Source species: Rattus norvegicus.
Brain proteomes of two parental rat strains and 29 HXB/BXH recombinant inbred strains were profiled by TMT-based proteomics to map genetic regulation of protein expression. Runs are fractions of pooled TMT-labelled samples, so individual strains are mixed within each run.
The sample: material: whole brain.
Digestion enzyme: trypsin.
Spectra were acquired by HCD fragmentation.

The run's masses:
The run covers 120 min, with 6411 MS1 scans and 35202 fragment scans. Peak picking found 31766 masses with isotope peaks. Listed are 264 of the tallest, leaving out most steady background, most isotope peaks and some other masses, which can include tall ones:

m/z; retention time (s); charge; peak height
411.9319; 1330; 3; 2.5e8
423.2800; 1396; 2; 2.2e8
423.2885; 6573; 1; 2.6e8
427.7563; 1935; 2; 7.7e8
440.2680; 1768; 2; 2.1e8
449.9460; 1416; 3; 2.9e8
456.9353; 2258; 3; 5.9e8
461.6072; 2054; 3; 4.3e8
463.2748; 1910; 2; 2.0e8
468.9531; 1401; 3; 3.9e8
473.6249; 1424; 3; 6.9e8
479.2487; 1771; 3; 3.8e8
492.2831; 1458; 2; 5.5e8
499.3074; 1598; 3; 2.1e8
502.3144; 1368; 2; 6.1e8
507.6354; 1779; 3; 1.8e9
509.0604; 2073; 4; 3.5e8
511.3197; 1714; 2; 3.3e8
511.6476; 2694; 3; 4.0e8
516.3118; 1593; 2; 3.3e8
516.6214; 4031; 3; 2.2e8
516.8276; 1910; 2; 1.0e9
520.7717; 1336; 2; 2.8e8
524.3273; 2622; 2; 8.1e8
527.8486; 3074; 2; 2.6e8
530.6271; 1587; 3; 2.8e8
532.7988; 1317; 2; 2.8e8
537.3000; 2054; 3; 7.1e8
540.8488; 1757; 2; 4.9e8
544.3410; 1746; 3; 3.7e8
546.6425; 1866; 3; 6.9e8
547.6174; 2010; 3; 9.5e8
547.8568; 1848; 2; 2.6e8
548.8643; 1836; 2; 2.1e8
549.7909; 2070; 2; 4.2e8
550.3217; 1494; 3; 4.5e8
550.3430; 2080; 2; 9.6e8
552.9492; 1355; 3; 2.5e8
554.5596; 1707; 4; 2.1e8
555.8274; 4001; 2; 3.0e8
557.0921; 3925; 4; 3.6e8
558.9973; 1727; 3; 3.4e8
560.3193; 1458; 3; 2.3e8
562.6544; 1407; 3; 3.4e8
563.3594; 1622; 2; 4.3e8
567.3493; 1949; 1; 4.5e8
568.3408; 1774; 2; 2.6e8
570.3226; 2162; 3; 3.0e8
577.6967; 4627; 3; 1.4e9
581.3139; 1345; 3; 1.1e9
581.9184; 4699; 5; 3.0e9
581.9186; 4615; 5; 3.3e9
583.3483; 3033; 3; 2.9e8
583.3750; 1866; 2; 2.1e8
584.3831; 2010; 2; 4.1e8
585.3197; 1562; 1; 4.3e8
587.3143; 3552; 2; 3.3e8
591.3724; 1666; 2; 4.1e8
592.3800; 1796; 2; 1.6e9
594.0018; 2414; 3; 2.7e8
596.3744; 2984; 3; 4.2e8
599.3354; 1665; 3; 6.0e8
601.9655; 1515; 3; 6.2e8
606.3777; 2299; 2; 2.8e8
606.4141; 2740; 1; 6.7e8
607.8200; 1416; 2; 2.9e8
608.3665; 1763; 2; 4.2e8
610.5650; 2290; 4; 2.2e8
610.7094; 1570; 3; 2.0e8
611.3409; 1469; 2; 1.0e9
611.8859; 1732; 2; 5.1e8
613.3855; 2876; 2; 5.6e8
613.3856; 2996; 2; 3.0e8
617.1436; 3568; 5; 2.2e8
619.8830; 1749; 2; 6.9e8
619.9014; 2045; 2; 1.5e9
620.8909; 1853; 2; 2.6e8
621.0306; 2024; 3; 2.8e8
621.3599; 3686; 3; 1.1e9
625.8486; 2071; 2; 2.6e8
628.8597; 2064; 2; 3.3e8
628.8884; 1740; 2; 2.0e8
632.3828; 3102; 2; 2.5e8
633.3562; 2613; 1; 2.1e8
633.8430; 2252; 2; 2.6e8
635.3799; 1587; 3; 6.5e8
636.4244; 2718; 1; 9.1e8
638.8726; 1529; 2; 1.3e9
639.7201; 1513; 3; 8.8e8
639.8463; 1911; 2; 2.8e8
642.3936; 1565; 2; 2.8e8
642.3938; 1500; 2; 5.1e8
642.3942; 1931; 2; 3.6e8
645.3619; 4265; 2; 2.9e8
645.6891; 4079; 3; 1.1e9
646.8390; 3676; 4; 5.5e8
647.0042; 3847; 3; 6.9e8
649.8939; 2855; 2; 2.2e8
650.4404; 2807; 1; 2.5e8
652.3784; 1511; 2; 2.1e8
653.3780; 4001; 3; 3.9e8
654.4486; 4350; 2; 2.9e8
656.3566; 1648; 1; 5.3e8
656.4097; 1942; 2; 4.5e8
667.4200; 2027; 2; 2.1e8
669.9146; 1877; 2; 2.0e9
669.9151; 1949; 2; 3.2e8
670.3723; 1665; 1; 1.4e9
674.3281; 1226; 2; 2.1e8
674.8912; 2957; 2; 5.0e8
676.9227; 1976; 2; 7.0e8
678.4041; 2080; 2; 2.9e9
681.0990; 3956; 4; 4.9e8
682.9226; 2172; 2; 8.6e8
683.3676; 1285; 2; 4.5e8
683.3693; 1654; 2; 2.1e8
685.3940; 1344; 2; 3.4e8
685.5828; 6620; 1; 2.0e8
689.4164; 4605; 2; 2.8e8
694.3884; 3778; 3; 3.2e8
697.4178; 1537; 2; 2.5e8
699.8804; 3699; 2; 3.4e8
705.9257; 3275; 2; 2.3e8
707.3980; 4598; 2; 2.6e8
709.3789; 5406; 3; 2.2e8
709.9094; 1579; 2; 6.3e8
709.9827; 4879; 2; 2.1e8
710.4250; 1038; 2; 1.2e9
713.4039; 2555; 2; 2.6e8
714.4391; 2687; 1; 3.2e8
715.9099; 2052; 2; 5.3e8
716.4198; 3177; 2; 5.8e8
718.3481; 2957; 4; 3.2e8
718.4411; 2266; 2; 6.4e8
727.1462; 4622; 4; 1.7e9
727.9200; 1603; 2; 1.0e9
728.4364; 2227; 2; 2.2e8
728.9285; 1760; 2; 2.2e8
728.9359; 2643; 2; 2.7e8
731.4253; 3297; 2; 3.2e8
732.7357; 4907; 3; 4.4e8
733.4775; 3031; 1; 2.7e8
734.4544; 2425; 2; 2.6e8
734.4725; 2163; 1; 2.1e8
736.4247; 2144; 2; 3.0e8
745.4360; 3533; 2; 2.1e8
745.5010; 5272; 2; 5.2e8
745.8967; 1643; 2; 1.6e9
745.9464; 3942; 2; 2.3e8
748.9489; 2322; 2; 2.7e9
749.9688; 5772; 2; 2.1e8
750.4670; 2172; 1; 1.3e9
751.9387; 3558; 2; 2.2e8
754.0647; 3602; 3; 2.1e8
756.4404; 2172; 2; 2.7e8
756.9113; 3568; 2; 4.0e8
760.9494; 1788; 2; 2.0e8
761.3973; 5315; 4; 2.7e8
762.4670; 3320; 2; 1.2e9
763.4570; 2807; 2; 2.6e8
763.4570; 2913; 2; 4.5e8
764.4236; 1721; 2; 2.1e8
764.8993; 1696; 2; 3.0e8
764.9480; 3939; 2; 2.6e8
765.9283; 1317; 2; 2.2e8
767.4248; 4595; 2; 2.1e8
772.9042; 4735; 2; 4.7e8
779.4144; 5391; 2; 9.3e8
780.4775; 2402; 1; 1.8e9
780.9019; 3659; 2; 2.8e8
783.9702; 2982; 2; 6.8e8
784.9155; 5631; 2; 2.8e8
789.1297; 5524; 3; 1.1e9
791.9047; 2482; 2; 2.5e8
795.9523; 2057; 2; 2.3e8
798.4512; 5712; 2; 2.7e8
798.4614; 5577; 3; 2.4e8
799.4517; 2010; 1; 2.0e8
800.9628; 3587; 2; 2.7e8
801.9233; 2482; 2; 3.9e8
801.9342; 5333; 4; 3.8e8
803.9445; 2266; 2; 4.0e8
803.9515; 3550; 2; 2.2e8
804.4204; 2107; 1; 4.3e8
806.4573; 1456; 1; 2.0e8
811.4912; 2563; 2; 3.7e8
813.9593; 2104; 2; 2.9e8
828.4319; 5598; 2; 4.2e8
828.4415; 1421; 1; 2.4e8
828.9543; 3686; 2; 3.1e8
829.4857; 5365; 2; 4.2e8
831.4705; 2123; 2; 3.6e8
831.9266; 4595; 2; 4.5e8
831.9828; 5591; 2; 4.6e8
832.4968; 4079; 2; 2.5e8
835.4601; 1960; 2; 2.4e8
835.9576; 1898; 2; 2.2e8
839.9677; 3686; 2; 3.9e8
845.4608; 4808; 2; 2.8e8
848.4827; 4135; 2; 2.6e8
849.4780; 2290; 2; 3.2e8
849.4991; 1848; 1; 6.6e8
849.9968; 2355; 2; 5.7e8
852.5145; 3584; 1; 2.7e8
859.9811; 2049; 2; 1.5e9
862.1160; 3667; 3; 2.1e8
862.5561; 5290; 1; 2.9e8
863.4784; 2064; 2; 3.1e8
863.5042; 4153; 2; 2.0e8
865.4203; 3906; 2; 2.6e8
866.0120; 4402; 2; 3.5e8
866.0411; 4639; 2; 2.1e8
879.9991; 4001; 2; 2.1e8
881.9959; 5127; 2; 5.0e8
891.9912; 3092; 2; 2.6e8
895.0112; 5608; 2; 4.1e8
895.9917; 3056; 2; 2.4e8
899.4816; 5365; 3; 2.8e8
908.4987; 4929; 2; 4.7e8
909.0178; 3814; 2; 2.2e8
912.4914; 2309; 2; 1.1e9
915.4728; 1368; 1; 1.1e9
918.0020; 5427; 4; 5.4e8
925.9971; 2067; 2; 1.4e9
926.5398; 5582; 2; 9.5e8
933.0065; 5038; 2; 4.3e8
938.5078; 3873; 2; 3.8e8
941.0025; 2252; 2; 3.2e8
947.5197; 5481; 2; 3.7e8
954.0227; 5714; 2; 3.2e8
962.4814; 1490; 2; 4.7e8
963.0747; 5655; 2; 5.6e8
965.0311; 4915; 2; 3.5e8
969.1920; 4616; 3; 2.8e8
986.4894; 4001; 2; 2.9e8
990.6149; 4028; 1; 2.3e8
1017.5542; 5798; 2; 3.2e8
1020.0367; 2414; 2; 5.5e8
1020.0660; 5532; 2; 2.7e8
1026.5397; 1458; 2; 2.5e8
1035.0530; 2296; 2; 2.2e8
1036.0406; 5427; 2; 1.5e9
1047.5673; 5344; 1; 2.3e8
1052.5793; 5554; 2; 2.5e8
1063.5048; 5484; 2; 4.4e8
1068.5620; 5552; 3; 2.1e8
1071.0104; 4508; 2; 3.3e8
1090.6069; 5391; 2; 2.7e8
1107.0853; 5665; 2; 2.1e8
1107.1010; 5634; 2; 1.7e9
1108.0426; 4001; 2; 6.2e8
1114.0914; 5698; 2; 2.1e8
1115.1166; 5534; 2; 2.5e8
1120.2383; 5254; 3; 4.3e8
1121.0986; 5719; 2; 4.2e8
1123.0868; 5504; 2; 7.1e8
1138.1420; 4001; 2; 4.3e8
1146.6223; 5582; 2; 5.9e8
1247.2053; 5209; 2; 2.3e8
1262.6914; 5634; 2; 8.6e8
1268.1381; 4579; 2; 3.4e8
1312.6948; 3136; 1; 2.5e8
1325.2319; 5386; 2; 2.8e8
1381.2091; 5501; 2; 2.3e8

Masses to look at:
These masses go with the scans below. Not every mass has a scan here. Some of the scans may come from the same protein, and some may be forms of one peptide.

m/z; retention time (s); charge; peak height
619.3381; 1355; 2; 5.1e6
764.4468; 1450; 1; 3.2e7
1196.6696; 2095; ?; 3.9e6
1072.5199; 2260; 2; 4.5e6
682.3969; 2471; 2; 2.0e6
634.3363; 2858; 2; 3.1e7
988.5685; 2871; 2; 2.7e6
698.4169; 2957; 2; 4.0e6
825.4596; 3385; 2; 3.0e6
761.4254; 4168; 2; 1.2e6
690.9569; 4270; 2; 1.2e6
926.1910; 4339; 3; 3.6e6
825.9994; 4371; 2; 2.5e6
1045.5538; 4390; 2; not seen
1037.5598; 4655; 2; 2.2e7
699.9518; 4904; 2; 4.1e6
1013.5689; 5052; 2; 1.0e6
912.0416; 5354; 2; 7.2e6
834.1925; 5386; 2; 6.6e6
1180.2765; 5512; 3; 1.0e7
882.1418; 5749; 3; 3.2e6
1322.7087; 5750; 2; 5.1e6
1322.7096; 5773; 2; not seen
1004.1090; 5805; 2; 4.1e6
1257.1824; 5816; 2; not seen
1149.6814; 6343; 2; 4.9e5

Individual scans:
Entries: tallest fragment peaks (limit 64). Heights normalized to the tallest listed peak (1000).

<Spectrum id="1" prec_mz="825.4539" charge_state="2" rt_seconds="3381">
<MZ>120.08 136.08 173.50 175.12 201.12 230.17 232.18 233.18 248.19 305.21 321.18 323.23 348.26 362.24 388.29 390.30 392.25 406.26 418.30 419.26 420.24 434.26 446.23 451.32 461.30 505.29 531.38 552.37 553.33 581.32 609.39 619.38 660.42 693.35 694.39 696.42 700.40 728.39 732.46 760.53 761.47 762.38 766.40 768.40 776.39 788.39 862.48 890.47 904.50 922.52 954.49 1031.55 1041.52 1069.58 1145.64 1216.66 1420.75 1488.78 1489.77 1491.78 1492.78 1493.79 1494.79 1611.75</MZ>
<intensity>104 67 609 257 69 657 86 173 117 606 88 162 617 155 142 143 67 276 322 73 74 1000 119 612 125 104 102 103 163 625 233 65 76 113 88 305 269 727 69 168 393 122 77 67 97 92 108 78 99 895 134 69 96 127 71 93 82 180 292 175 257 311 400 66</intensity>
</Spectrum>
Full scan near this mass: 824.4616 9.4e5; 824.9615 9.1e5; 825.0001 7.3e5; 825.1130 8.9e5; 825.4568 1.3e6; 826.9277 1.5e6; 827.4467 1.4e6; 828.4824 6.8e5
Annotation:
- y1, 451.32
- y2, 552.37
- y3, 609.39
- y4, 696.42
- y6, 922.52
- y7, 1069.58
- y8, 1216.66
- b1, 434.26
- b2, 581.32
- b3, 728.39
- b5, 954.49
- b6, 1041.52
- y6-H2O, 904.50
- a1, 406.26
- a2, 553.33
- a3, 700.40
- immonium F, 120.08
- tag ion, 305.21
Peptide call: (tmtpro)-EFFPESGTK(tmtpro)
P(correct): 0.99
From: Tyrosine--tRNA ligase, mitochondrial (Yars2, Q5I0L3)

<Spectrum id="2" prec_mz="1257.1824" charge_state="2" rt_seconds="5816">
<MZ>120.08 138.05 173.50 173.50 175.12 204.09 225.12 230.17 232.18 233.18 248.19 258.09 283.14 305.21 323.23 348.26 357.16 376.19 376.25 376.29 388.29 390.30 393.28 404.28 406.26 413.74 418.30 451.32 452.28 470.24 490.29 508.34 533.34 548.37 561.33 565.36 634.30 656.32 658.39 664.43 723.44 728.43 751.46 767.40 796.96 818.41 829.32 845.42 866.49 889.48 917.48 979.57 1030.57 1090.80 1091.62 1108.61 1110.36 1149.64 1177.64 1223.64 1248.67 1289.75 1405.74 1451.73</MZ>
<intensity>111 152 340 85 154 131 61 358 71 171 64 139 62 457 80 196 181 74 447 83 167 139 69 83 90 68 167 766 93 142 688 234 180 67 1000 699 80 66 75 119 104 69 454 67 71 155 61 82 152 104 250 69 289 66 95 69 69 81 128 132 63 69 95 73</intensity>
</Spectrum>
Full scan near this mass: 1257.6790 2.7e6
Annotation:
- y1, 451.32
- y2, 508.34
- y3, 565.36
- y4, 664.43
- y5, 751.46
- y6, 866.49
- y7, 979.57
- y8, 1108.61
- y9, 1223.64
- b1, 376.25
- b2, 490.29
- b3, 561.33
- b4, 658.39
- b5, 818.41
- b6, 917.48
- b7, 1030.57
- b8, 1177.64
- b10, 1405.74
- a1, 348.26
- a3, 533.34
- a6, 889.48
- a8, 1149.64
- prec-NH3++, 1248.67
- internal PC(cam), 258.09
- internal NAP, 283.14
- internal PC(cam)V, 357.16
- internal FID, 376.19
- internal PC(cam)VI, 470.24
- immonium F, 120.08
- tag ion, 305.21
Peptide call: (tmtpro)-ANAPC(cam)VIFIDELDSVGGK(tmtpro)
P(correct): 0.99
From: ATP-dependent zinc metalloprotease YME1L1 (Yme1l1, Q925S8)

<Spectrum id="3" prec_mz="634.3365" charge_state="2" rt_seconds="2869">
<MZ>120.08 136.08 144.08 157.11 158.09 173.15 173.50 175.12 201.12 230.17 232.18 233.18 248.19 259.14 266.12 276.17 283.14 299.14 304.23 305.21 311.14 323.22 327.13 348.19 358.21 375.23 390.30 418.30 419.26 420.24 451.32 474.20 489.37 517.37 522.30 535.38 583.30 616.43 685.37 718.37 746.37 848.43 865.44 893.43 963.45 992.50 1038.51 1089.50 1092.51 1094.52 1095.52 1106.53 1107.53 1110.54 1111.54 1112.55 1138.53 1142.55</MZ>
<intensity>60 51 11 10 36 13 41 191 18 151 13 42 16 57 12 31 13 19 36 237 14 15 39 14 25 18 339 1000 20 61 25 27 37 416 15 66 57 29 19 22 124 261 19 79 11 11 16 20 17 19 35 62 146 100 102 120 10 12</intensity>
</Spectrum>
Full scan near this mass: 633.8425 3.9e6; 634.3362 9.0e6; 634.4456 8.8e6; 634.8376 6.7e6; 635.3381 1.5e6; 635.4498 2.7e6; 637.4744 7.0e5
Annotation:
- y1, 175.12
- y2, 276.17
- y3, 375.23
- y4, 522.30
- y5, 685.37
- y6, 848.43
- b1, 420.24
- b2, 583.30
- b3, 746.37
- b4, 893.43
- b5, 992.50
- y1-H2O, 157.11
- y1-NH3, 158.09
- y2-NH3, 259.14
- y3-NH3, 358.21
- a3, 718.37
- a4, 865.44
- internal FVT, 348.19
- internal YYF, 474.20
- immonium F, 120.08
- immonium Y, 136.08
- tag ion, 305.21
Peptide call: (tmtpro)-DYYFVTR
P(correct): 0.99
From: Guanylate kinase (Guk1, A6HEY0)

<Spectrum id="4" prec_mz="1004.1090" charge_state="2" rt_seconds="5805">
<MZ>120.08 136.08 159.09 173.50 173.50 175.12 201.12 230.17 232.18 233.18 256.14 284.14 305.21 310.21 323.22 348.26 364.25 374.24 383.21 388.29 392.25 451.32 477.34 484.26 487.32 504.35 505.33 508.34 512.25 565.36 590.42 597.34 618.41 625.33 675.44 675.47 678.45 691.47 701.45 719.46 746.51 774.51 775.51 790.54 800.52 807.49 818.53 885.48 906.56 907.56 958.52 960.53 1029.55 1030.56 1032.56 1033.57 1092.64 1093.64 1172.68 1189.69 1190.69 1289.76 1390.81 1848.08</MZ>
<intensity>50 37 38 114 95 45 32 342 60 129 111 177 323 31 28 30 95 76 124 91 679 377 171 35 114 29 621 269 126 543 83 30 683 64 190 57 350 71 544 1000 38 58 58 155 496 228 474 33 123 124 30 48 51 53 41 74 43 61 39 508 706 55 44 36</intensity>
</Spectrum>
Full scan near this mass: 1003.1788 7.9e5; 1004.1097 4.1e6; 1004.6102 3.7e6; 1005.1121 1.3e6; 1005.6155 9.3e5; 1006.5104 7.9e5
Annotation:
- y1, 451.32
- y2, 508.34
- y3, 565.36
- y4, 678.45
- y5, 807.49
- y6, 906.56
- y7, 1092.64
- y8, 1189.69
- b1, 392.25
- b2, 505.33
- b3, 618.41
- b4, 719.46
- b5, 818.53
- b2-H2O, 487.32
- b4-H2O, 701.45
- b5-H2O, 800.52
- a1, 364.25
- a2, 477.34
- a3, 590.42
- a4, 691.47
- a5, 790.54
- internal TV, 201.12
- internal PW-CO, 256.14
- internal PW, 284.14
- internal VPW, 383.21
- internal TVPW, 484.26
- internal PWVE, 512.25
- internal PWVEL, 625.33
- immonium W, 159.09
- tag ion, 305.21
- y6 isotope, 907.56
- y8 isotope, 1190.69
Peptide call: (tmtpro)-SILTVPWVELGGK(tmtpro)
P(correct): 0.99
From: Oxysterol-binding protein (Osbpl10, F1LWM8)

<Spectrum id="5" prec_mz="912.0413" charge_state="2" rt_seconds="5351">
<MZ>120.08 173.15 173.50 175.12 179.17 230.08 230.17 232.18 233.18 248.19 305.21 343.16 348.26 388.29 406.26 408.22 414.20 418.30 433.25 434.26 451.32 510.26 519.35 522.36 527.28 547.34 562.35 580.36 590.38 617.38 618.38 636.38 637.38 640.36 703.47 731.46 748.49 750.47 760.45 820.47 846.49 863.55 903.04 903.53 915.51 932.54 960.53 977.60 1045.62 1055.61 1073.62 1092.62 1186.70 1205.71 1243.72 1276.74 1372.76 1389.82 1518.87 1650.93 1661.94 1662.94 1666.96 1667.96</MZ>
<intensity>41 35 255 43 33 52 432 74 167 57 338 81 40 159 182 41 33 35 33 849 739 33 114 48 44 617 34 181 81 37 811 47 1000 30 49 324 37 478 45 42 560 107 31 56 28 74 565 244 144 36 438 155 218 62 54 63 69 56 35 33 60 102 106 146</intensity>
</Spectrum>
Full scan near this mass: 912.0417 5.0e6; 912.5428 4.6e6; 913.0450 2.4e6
Annotation:
- y1, 451.32
- y2, 580.36
- y3, 637.38
- y4, 750.47
- y5, 863.55
- y6, 977.60
- y7, 1092.62
- y8, 1205.71
- y9, 1276.74
- y10, 1389.82
- b1, 434.26
- b2, 547.34
- b3, 618.38
- b4, 731.46
- b5, 846.49
- b6, 960.53
- b7, 1073.62
- b8, 1186.70
- b9, 1243.72
- b10, 1372.76
- y2-H2O, 562.35
- b7-H2O, 1055.61
- a1, 406.26
- a2, 519.35
- a3, 590.38
- a4, 703.47
- a6, 932.54
- a7, 1045.62
- prec-H2O++, 903.04
- prec-NH3++, 903.53
- internal DN, 230.08
- internal IDN, 343.16
- internal AIDN, 414.20
- tag ion, 305.21
Peptide call: (tmtpro)-ELAIDNIIGEK(tmtpro)
P(correct): 0.99
From: GRAM domain containing 1B (Gramd1b, A0ABK0LIC7)

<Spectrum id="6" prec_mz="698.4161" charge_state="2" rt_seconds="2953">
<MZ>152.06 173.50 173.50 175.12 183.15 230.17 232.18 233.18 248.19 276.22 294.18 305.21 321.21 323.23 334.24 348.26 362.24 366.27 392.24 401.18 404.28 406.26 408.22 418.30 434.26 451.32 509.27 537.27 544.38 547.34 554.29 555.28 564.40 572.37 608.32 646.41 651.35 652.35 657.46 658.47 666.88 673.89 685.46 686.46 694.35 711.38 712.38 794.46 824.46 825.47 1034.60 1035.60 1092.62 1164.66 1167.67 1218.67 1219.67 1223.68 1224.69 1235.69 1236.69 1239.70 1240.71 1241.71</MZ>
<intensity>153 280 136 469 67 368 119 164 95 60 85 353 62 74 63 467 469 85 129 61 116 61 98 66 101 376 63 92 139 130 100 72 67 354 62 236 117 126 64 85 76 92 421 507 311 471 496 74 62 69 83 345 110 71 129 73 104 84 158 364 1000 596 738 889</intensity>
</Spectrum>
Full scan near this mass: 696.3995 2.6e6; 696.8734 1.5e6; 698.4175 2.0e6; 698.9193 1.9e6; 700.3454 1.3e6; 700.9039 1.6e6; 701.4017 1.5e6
Annotation:
- y1, 175.12
- y6, 711.38
- y7, 824.46
- y9, 1034.60
- b1, 362.24
- b3, 572.37
- b4, 685.46
- y3-NH3, 401.18
- y6-NH3, 694.35
- a1, 334.24
- a3, 544.38
- a4, 657.46
- internal PPV, 294.18
- internal PPVN, 408.22
- internal PPVNE, 537.27
- tag ion, 305.21
Peptide call: (tmtpro)-GPILPPVNER
P(correct): 0.90
From: RCG45278, isoform CRA_a (Jcad, A6K9F8)

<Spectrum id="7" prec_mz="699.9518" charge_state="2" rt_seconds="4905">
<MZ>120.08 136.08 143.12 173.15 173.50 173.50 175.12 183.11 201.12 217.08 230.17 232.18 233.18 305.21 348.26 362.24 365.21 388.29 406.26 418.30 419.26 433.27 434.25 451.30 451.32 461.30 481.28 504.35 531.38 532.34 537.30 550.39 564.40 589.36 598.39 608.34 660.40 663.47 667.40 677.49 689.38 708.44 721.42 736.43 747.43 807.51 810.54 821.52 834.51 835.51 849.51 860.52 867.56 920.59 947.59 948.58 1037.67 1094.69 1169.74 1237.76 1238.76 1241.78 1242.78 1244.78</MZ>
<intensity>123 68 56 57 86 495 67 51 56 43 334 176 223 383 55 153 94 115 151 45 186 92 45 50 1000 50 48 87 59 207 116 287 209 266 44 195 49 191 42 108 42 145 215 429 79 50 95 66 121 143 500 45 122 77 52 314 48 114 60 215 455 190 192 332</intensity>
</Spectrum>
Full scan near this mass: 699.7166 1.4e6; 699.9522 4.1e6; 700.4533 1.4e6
Annotation:
- y1, 451.32
- y2, 564.40
- y3, 663.47
- y4, 810.54
- y6, 1037.67
- b1, 362.24
- b2, 461.30
- b3, 589.36
- b4, 736.43
- b6, 948.58
- a4, 708.44
- a6, 920.59
- immonium F, 120.08
- tag ion, 305.21
Peptide call: (tmtpro)-GVQFVIK(tmtpro)
P(correct): 0.99
From: BPI fold containing family A, member 5 (Bpifa5, A0A8I6AKM9)

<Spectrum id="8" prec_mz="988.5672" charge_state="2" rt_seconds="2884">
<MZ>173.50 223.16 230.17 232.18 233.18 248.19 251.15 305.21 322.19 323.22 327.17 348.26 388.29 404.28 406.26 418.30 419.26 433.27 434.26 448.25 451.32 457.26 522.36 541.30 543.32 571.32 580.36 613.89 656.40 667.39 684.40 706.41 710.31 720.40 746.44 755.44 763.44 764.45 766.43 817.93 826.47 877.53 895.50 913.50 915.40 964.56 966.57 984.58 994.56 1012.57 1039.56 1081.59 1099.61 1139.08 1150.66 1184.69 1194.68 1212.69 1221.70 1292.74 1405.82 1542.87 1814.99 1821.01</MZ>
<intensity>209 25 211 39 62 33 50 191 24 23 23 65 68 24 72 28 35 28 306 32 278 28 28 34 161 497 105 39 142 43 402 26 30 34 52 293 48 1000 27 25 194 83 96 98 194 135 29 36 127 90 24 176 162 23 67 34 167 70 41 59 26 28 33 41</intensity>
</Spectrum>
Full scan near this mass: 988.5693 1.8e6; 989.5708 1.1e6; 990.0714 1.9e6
Annotation:
- y1, 451.32
- y2, 580.36
- y3, 667.39
- y4, 764.45
- y5, 877.53
- y6, 964.56
- y8, 1150.66
- y9, 1221.70
- y10, 1292.74
- y11, 1405.82
- y12, 1542.87
- b1, 434.26
- b2, 571.32
- b3, 684.40
- b4, 755.44
- b5, 826.47
- b6, 913.50
- b6++, 457.26
- b7, 1012.57
- b8, 1099.61
- b9, 1212.69
- y4-H2O, 746.44
- b6-H2O, 895.50
- b6-H2O++, 448.25
- b7-H2O, 994.56
- b8-H2O, 1081.59
- b8-H2O++, 541.30
- b9-H2O, 1194.68
- a1, 406.26
- a2, 543.32
- a3, 656.40
- a7, 984.58
- a9, 1184.69
- internal HI-CO, 223.16
- internal HI, 251.15
- internal HIA, 322.19
- tag ion, 305.21
Peptide call: (tmtpro)-EHIAASVSIPSEK(tmtpro)
P(correct): 0.99
From: Large proline-rich protein BAG6 (Bag6, Q6MG49)

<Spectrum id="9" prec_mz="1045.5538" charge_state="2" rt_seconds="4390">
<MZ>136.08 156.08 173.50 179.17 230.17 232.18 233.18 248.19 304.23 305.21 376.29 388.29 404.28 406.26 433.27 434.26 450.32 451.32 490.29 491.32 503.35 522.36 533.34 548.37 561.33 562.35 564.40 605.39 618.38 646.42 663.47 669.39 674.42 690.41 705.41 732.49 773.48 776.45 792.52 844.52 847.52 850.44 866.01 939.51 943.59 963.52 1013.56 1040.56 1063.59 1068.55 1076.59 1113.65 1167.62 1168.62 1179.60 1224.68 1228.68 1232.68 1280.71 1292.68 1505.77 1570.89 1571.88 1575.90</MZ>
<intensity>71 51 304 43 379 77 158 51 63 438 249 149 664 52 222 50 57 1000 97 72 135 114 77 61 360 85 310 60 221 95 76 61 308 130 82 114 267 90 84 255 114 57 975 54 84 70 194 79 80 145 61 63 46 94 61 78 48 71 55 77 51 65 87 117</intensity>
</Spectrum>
Annotation:
- y1, 451.32
- y2, 522.36
- y3, 669.39
- y6, 1040.56
- b1, 404.28
- b2, 491.32
- b3, 562.35
- b4, 690.41
- b5, 850.44
- b6, 963.52
- b8, 1179.60
- b9, 1292.68
- y3-CH4SO, 605.39
- y5-CH4SO, 847.52
- y7-CH4SO, 1063.59
- a1, 376.29
- prec-CH4SO++, 1013.56
- tag ion, 305.21
Peptide call: (tmtpro)-VSAQC(cam)LSEIEM(ox)AK(tmtpro)
P(correct): 0.99
From: Flotillin-1 (Flot1, Q9Z1E1)

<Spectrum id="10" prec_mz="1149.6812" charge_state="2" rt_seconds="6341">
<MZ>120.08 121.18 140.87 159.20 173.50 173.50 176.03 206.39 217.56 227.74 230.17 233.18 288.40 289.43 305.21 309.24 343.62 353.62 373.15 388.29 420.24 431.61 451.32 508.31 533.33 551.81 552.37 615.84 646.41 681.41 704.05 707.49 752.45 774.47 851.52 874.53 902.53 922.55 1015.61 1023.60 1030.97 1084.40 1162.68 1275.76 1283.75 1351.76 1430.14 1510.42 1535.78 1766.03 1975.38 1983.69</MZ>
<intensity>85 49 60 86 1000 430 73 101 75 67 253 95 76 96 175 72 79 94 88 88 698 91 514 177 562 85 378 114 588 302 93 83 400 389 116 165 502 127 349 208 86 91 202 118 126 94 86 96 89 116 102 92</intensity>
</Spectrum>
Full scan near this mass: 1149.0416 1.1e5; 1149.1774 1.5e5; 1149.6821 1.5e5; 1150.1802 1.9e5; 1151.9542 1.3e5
Annotation:
- y1, 451.32
- y2, 552.37
- y3, 681.41
- y4, 752.45
- y5, 851.52
- y6, 922.55
- y7, 1023.60
- y9, 1283.75
- y13, 1766.03
- b1, 420.24
- b2, 533.33
- b3, 646.41
- b4, 774.47
- b5, 902.53
- b6, 1015.61
- b7, 1162.68
- b8, 1275.76
- a5, 874.53
- immonium F, 120.08
- tag ion, 305.21
Peptide call: (tmtpro)-DILQQLFITAVAETK(tmtpro)
P(correct): 0.99
From: Zinc-regulated GTPase metalloprotein activator 1 (Zng1, Q99MB4)

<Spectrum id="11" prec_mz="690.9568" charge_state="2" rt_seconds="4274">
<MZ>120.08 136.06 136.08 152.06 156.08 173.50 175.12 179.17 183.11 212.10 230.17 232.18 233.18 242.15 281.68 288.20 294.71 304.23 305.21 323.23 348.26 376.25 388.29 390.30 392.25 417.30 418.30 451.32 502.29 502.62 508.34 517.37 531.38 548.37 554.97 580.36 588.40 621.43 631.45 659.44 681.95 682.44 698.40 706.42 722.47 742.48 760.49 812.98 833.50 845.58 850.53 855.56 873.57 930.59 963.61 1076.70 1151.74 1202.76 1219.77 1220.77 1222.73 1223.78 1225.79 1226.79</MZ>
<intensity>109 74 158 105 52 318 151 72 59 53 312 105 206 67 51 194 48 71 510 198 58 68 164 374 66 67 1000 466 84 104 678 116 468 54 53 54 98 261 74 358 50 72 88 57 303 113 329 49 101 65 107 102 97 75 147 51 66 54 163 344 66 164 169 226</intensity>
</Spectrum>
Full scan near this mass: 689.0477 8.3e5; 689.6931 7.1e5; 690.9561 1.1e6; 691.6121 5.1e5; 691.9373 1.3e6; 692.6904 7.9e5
Annotation:
- y1, 451.32
- y2, 508.34
- y3, 621.43
- y4, 722.47
- y5, 850.53
- y6, 963.61
- b1, 418.30
- b2, 531.38
- b3, 659.44
- b4, 760.49
- b5, 873.57
- b6, 930.59
- y5-NH3, 833.50
- b4-H2O, 742.48
- b5-H2O, 855.56
- a1, 390.30
- a3, 631.45
- a5, 845.58
- prec-H2O++, 681.95
- prec-NH3++, 682.44
- internal LQ, 242.15
- tag ion, 305.21
Peptide call: (tmtpro)-LLQTIGK(tmtpro)
P(correct): 0.99
From: Tyrosine-protein kinase CSK (Csk, P32577)

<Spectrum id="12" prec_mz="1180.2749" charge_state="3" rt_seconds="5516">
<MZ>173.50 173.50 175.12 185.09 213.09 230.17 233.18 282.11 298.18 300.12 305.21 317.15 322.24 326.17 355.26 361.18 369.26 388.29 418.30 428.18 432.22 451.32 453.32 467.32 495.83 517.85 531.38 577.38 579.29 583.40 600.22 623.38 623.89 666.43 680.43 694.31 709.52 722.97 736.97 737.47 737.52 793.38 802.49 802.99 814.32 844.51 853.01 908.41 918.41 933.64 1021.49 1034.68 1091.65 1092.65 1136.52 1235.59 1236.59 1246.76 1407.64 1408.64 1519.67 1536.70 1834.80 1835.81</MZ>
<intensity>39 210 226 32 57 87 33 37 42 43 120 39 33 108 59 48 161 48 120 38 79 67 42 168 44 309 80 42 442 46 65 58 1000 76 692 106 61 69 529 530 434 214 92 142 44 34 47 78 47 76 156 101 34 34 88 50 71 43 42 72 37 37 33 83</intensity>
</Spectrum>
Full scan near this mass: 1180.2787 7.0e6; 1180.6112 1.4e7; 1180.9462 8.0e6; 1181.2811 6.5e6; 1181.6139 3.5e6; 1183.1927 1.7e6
Annotation:
- y1, 175.12
- y3, 361.18
- y4, 432.22
- y5, 579.29
- y6, 694.31
- y7, 793.38
- y8, 908.41
- y9, 1021.49
- y10, 1136.52
- y11, 1235.59
- y13, 1407.64
- y17, 1834.80
- b1, 737.52
- b1++, 369.26
- b3, 933.64
- b3++, 467.32
- b4, 1034.68
- b4++, 517.85
- b6, 1246.76
- b6++, 623.89
- b7++, 680.43
- b8++, 736.97
- b9++, 802.49
- b10++, 853.01
- a1, 709.52
- internal PS, 185.09
- internal PD, 213.09
- internal PSD-H2O, 282.11
- internal PVT, 298.18
- internal PSD, 300.12
- internal PDL, 326.17
- internal PSDQ, 428.18
- internal PSDQGD, 600.22
- tag ion, 305.21
- b8++ isotope, 737.47
- b9++ isotope, 802.99
- y11 isotope, 1236.59
- y13 isotope, 1408.64
Peptide call: (tmtpro)-K(tmtpro)PVTPDLLMTPSDQGDVDLDVDFAADR
P(correct): 0.99
From: Sodium-dependent proline transporter (Slc6a7, P28573)

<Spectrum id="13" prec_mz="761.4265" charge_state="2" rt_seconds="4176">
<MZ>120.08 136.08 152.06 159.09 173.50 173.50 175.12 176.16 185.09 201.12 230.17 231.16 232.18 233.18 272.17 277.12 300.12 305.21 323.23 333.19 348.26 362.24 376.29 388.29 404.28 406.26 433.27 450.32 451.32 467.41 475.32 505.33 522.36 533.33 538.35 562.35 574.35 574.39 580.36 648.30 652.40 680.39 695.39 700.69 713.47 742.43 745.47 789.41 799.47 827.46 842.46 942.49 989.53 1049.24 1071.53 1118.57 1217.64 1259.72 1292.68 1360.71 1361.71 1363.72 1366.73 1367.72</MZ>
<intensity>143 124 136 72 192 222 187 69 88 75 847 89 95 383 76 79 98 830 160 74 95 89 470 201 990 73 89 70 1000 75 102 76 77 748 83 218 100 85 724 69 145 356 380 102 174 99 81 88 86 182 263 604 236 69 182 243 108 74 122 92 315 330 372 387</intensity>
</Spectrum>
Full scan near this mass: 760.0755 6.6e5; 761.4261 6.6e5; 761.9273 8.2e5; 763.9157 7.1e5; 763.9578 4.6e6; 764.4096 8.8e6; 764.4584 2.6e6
Annotation:
- y1, 451.32
- y2, 580.36
- y3, 695.39
- y4, 842.46
- y5, 989.53
- b2, 533.33
- b3, 680.39
- b4, 827.46
- b5, 942.49
- b6, 1071.53
- y2-H2O, 562.35
- a2, 505.33
- a3, 652.40
- a4, 799.47
- immonium F, 120.08
- tag ion, 305.21
Peptide call: (tmtpro)-DIFFDEK(tmtpro)
P(correct): 0.75

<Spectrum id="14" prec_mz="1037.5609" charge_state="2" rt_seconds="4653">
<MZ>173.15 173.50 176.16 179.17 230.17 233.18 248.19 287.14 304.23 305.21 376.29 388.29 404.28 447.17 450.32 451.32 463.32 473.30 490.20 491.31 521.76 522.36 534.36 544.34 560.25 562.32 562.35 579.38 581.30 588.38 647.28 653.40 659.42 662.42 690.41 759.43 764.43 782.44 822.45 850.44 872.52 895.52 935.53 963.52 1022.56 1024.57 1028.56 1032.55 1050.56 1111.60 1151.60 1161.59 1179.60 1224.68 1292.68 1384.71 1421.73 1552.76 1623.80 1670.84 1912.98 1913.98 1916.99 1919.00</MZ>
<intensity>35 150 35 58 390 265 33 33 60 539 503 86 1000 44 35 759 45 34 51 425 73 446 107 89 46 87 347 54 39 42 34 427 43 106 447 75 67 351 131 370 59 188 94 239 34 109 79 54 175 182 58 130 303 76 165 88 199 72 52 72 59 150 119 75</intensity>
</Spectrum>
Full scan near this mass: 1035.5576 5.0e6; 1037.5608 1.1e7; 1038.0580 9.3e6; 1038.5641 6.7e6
Compared with scan 9, the neutral mass is about 15.99 Da lighter. Shared peaks include that scan's b3, b4, b5, b6, b8, b9, y1 and y2. Shifted by that mass: scan 9's y3 to 653.40, y6 to 1024.57.
Annotation:
- y1, 451.32
- y2, 522.36
- y3, 653.40
- y4, 782.44
- y5, 895.52
- y6, 1024.57
- y7, 1111.60
- y8, 1224.68
- y9, 1384.71
- y12, 1670.84
- b1, 404.28
- b2, 491.31
- b3, 562.35
- b4, 690.41
- b5, 850.44
- b6, 963.52
- b7, 1050.56
- b8, 1179.60
- b9, 1292.68
- b10, 1421.73
- b11, 1552.76
- b12, 1623.80
- y4-H2O, 764.43
- b2-H2O, 473.30
- b3-H2O, 544.34
- b7-H2O, 1032.55
- b8-H2O, 1161.59
- a1, 376.29
- a2, 463.32
- a3, 534.36
- a4, 662.42
- a5, 822.45
- a6, 935.53
- a7, 1022.56
- a8, 1151.60
- prec-H2O++, 1028.56
- internal SAQ, 287.14
- internal SAQC(cam), 447.17
- internal C(cam)LSE, 490.20
- tag ion, 305.21
Peptide call: (tmtpro)-VSAQC(cam)LSEIEMAK(tmtpro)
P(correct): 0.99
From: Flotillin-1 (Flot1, Q9Z1E1)

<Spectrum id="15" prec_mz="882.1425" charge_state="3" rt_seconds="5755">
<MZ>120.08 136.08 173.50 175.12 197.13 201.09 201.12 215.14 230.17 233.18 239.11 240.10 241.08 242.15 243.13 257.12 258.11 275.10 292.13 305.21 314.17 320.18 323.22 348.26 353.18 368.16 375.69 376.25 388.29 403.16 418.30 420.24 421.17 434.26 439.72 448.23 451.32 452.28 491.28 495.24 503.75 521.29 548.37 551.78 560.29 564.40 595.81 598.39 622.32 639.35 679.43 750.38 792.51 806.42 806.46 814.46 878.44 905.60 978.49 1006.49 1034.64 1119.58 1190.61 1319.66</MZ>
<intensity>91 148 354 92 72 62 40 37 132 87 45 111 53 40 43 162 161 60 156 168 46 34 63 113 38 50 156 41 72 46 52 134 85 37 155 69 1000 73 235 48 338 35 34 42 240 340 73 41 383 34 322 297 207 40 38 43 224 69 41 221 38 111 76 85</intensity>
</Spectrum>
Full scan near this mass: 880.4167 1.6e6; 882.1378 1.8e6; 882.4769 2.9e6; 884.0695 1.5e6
Annotation:
- y1, 451.32
- y2, 564.40
- y3, 679.43
- y4, 792.51
- y5, 905.60
- y6, 1034.64
- b1, 420.24
- b2, 491.28
- b3, 622.32
- b4, 750.38
- b5, 878.44
- b6, 1006.49
- b7, 1119.58
- b8, 1190.61
- b9, 1319.66
- a6, 978.49
- internal AE, 201.09
- internal EL-CO, 215.14
- internal QE-H2O, 240.10
- internal QL, 242.15
- internal EL, 243.13
- internal QQ, 257.12
- internal QE, 258.11
- internal YQ, 292.13
- internal LAE, 314.17
- internal EYQ-H2O, 403.16
- internal EYQ, 421.17
- immonium Y, 136.08
- tag ion, 305.21
Peptide call: (tmtpro)-DAMQQQLAEYQELLDIK(tmtpro)
P(correct): 0.99
From: Lamin B2 (Lmnb2, D3ZLC1)

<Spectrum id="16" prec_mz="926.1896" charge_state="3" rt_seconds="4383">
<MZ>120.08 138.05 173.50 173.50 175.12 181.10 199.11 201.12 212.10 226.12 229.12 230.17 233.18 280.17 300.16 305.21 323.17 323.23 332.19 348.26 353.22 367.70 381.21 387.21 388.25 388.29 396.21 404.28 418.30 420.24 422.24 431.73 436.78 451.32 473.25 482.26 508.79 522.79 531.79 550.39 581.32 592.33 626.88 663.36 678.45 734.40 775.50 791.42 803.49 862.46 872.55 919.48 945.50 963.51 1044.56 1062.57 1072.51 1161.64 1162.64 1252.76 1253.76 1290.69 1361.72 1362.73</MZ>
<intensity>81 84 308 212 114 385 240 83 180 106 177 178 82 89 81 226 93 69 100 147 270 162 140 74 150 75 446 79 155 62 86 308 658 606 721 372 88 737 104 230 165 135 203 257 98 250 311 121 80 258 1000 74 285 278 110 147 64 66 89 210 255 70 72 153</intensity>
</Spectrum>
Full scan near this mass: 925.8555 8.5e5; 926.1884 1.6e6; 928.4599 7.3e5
Annotation:
- y1, 451.32
- y2, 550.39
- y3, 678.45
- y4, 775.50
- y4++, 388.25
- y5, 872.55
- y5++, 436.78
- b3, 592.33
- b4, 663.36
- b5, 734.40
- b6, 791.42
- b7, 862.46
- b8, 963.51
- b9, 1062.57
- b10, 1161.64
- b11, 1290.69
- b12, 1361.72
- y9-CH4SO, 1252.76
- b8-H2O, 945.50
- b9-H2O, 1044.56
- internal VEA, 300.16
- internal PPQ, 323.17
- internal PPQV, 422.24
- tag ion, 305.21
- b10 isotope, 1162.64
- y9-CH4SO isotope, 1253.76
Peptide call: (tmtpro)-GTEAAGATVVEAVPM(ox)SLPPQVK(tmtpro)
P(correct): 0.90
From: Alpha-1-antiproteinase (Serpina1, P17475)

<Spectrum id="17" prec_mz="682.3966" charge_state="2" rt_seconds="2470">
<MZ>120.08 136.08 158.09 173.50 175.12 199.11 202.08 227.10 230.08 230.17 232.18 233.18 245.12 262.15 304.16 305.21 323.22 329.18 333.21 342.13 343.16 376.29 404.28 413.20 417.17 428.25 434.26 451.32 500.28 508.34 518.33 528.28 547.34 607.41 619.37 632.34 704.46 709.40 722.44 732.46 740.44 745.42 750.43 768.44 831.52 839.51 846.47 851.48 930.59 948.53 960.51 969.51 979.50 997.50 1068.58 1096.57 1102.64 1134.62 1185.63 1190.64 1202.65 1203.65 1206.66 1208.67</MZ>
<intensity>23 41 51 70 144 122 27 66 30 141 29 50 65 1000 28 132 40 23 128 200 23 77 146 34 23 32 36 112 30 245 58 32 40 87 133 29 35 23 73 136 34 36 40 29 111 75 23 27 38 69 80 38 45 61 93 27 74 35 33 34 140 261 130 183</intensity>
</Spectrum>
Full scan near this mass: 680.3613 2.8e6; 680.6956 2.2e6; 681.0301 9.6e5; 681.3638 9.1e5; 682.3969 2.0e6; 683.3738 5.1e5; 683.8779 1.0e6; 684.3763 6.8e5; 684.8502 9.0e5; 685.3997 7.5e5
Annotation:
- y1, 175.12
- y2, 262.15
- y6, 632.34
- y7, 745.42
- y8, 846.47
- y9, 960.51
- b1, 404.28
- b2, 518.33
- b3, 619.37
- b4, 732.46
- b5, 831.52
- b6, 930.59
- b8, 1102.64
- y1-NH3, 158.09
- y2-NH3, 245.12
- y4-NH3, 417.17
- a1, 376.29
- a4, 704.46
- internal NTL, 329.18
- internal NTLV, 428.25
- tag ion, 305.21
Peptide call: (tmtpro)-VNTLVVGDSR
P(correct): 0.99
From: Integrin subunit alpha D (Itgam, A0A0G2K4L8)

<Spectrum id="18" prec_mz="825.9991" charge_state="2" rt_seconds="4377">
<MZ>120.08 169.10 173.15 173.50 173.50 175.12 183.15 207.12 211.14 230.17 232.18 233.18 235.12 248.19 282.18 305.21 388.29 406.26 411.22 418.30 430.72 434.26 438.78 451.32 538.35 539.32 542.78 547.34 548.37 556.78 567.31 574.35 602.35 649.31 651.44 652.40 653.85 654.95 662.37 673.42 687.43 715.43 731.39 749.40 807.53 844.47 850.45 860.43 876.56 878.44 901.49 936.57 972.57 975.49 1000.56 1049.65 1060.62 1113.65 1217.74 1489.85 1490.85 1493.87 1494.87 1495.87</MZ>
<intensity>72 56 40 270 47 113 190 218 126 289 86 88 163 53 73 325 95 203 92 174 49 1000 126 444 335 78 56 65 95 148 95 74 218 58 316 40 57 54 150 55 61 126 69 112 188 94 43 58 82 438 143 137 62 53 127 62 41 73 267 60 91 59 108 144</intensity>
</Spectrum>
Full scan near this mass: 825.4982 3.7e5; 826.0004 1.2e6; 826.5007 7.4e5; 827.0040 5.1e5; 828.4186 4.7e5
Annotation:
- y1, 451.32
- y2, 538.35
- y3, 651.44
- y5, 807.53
- y6, 936.57
- y7, 1049.65
- y9, 1217.74
- b1, 434.26
- b3, 602.35
- b4, 715.43
- b5, 844.47
- b6, 901.49
- b7, 1000.56
- b8, 1113.65
- a1, 406.26
- a3, 574.35
- a4, 687.43
- a7, 972.57
- internal PA, 169.10
- internal PAL, 282.18
- internal PALE, 411.22
- internal PALEGV, 567.31
- tag ion, 305.21
Peptide call: (tmtpro)-EPALEGVLSK(tmtpro)
P(correct): 0.99
From: Oxysterol-binding protein (Osbpl10, F1LWM8)

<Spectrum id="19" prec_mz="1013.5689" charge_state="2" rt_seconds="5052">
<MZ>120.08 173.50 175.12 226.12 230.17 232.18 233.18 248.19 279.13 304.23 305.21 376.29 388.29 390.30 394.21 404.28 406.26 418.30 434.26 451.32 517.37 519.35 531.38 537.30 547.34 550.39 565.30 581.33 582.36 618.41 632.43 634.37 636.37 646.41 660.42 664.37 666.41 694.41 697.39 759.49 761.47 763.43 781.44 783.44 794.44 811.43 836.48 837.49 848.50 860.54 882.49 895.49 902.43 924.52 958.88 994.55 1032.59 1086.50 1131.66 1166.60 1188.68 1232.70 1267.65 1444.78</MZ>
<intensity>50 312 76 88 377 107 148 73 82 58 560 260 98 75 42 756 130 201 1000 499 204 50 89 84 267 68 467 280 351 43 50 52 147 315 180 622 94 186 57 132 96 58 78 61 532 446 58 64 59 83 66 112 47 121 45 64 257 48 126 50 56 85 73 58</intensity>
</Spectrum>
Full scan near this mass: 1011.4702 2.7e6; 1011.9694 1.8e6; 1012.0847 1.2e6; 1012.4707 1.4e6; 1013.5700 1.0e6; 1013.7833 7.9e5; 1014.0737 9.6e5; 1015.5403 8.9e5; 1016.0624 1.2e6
Annotation:
- y1, 451.32
- y2, 582.36
- y3, 697.39
- y4, 794.44
- y5, 895.49
- y6, 994.55
- y8, 1166.60
- y9, 1267.65
- b1, 404.28
- b2, 517.37
- b3, 646.41
- b4, 759.49
- b5, 860.54
- b7, 1032.59
- b8, 1131.66
- b9, 1232.70
- b11, 1444.78
- a1, 376.29
- a3, 618.41
- tag ion, 305.21
Peptide call: (tmtpro)-VIELTGDVTPDMK(tmtpro)
P(correct): 0.99
From: Activating signal cointegrator 1 complex subunit 3 (Ascc3, F1LPQ2)

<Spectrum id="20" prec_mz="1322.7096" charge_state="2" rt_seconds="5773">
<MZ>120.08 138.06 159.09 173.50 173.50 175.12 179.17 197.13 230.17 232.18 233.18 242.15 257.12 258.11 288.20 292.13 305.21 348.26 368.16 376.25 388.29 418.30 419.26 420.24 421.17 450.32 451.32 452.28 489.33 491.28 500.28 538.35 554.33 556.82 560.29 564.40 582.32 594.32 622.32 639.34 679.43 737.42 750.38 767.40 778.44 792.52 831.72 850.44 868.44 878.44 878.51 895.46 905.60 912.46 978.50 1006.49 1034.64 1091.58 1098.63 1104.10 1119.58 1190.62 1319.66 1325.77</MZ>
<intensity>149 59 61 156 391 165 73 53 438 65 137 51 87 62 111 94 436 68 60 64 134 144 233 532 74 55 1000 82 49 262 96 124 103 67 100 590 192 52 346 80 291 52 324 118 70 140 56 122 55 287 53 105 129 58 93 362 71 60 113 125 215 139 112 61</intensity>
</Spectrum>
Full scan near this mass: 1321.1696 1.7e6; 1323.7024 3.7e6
The same neutral mass as scan 15, at another charge and at about the same time. The peaks in common include that scan's b8, b9, y1, y2, y3, y4, y5 and y6.
Annotation:
- y1, 451.32
- y2, 564.40
- y3, 679.43
- y4, 792.52
- y5, 905.60
- y6, 1034.64
- y8, 1325.77
- b1, 420.24
- b2, 491.28
- b3, 622.32
- b4, 750.38
- b5, 878.44
- b6, 1006.49
- b7, 1119.58
- b8, 1190.62
- b9, 1319.66
- a3, 594.32
- a5, 850.44
- a6, 978.50
- a7, 1091.58
- internal QL, 242.15
- internal QQ, 257.12
- internal QE, 258.11
- internal YQ, 292.13
- internal EYQ, 421.17
- tag ion, 305.21
Peptide call: (tmtpro)-DAMQQQLAEYQELLDIK(tmtpro)
P(correct): 0.99
From: Lamin B2 (Lmnb2, D3ZLC1)

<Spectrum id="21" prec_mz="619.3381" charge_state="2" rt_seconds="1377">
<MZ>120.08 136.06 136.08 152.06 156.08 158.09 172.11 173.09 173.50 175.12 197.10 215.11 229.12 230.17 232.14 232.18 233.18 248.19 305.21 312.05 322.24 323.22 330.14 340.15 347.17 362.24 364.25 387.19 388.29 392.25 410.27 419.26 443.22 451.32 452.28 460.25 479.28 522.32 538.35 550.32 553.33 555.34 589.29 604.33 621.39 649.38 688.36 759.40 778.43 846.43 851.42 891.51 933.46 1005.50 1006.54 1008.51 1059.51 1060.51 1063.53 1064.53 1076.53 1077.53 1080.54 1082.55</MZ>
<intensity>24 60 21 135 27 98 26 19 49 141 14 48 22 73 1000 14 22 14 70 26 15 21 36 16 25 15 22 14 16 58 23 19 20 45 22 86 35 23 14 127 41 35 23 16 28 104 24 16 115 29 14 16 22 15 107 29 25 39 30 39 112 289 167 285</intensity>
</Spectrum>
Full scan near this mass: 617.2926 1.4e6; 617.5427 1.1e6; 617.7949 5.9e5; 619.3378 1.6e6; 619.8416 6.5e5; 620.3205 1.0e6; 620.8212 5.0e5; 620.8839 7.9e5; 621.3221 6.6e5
Annotation:
- y1, 175.12
- y2, 232.14
- y3, 347.17
- y4, 460.25
- y5, 589.29
- y6, 688.36
- y7, 759.40
- y8, 846.43
- b1, 392.25
- b2, 479.28
- b3, 550.32
- b4, 649.38
- b5, 778.43
- b6, 891.51
- b7, 1006.54
- y1-NH3, 158.09
- y2-NH3, 215.11
- y3-NH3, 330.14
- y4-NH3, 443.22
- a1, 364.25
- a3, 522.32
- a4, 621.39
- internal VE, 229.12
- internal SAVE, 387.19
- tag ion, 305.21
Peptide call: (tmtpro)-SSAVELDGR
P(correct): 0.99
From: Multiple PDZ domain protein (Mpdz, O55164)

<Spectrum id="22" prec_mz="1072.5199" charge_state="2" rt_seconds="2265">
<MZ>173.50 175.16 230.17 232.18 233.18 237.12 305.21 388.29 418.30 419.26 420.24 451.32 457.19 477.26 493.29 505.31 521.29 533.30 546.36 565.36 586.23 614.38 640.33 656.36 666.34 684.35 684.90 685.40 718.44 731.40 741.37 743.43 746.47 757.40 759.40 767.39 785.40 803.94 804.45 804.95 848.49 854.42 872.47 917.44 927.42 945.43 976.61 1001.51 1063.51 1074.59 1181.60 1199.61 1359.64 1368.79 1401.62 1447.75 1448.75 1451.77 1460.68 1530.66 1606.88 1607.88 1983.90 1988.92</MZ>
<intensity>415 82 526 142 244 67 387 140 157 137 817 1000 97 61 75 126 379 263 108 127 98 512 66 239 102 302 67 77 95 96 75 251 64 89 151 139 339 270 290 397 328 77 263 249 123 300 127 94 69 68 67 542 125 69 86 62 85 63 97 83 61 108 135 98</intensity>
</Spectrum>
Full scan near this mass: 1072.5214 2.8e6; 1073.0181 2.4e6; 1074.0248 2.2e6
Annotation:
- y1, 451.32
- y2, 614.38
- y3, 743.43
- y4, 872.47
- y5, 1001.51
- y7, 1199.61
- y8, 1359.64
- y9, 1460.68
- b1, 420.24
- b2, 521.29
- b3, 684.35
- b4, 785.40
- b5, 945.43
- b9, 1401.62
- b10, 1530.66
- y7-H2O, 1181.60
- b3-H2O, 666.34
- b4-H2O, 767.39
- b5-H2O, 927.42
- a2, 493.29
- a3, 656.36
- a4, 757.40
- a5, 917.44
- prec-H2O++, 1063.51
- internal PTEE, 457.19
- internal PTEEE, 586.23
- tag ion, 305.21
Peptide call: (tmtpro)-DTYTC(cam)PTEEEYK(tmtpro)
P(correct): 0.99
From: Geranylgeranyl pyrophosphate synthase (Ggps1, Q6F596)

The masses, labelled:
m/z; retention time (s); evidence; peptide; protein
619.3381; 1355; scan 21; (tmtpro)-SSAVELDGR; Mpdz
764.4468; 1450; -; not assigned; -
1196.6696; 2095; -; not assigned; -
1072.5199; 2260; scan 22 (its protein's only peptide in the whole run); (tmtpro)-DTYTC(cam)PTEEEYK(tmtpro); Ggps1 (rests on one peptide)
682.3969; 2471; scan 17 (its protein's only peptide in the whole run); (tmtpro)-VNTLVVGDSR; Itgam (rests on one peptide)
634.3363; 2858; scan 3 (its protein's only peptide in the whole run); (tmtpro)-DYYFVTR; Guk1 (rests on one peptide)
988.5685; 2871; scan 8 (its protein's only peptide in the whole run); (tmtpro)-EHIAASVSIPSEK(tmtpro); Bag6 (rests on one peptide)
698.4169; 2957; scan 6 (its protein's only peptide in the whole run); (tmtpro)-GPILPPVNER; Jcad (rests on one peptide)
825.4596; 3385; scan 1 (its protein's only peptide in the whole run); (tmtpro)-EFFPESGTK(tmtpro); Yars2 (rests on one peptide)
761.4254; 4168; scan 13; (tmtpro)-DIFFDEK(tmtpro) (uncertain); -
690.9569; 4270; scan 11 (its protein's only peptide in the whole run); (tmtpro)-LLQTIGK(tmtpro); Csk (rests on one peptide)
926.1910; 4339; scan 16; (tmtpro)-GTEAAGATVVEAVPM(ox)SLPPQVK(tmtpro); Serpina1
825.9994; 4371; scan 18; (tmtpro)-EPALEGVLSK(tmtpro); Osbpl10
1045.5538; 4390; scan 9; (tmtpro)-VSAQC(cam)LSEIEM(ox)AK(tmtpro); Flot1
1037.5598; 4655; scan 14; (tmtpro)-VSAQC(cam)LSEIEMAK(tmtpro); Flot1
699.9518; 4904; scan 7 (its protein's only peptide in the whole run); (tmtpro)-GVQFVIK(tmtpro); Bpifa5 (rests on one peptide)
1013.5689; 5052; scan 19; (tmtpro)-VIELTGDVTPDMK(tmtpro); Ascc3
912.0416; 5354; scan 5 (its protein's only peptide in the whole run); (tmtpro)-ELAIDNIIGEK(tmtpro); Gramd1b (rests on one peptide)
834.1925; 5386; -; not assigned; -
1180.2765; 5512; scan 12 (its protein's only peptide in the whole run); (tmtpro)-K(tmtpro)PVTPDLLMTPSDQGDVDLDVDFAADR; Slc6a7 (rests on one peptide)
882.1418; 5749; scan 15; (tmtpro)-DAMQQQLAEYQELLDIK(tmtpro); Lmnb2
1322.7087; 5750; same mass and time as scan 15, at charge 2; (tmtpro)-DAMQQQLAEYQELLDIK(tmtpro); Lmnb2
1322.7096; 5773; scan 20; (tmtpro)-DAMQQQLAEYQELLDIK(tmtpro); Lmnb2
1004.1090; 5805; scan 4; (tmtpro)-SILTVPWVELGGK(tmtpro); Osbpl10
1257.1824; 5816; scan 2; (tmtpro)-ANAPC(cam)VIFIDELDSVGGK(tmtpro); Yme1l1
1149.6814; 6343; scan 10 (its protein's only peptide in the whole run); (tmtpro)-DILQQLFITAVAETK(tmtpro); Zng1 (rests on one peptide)

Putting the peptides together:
- Scans 4 and 18: 2 peptides of Oxysterol-binding protein (Osbpl10, F1LWM8). These scans cover residues 76-85 and 600-612 of its 766 residues.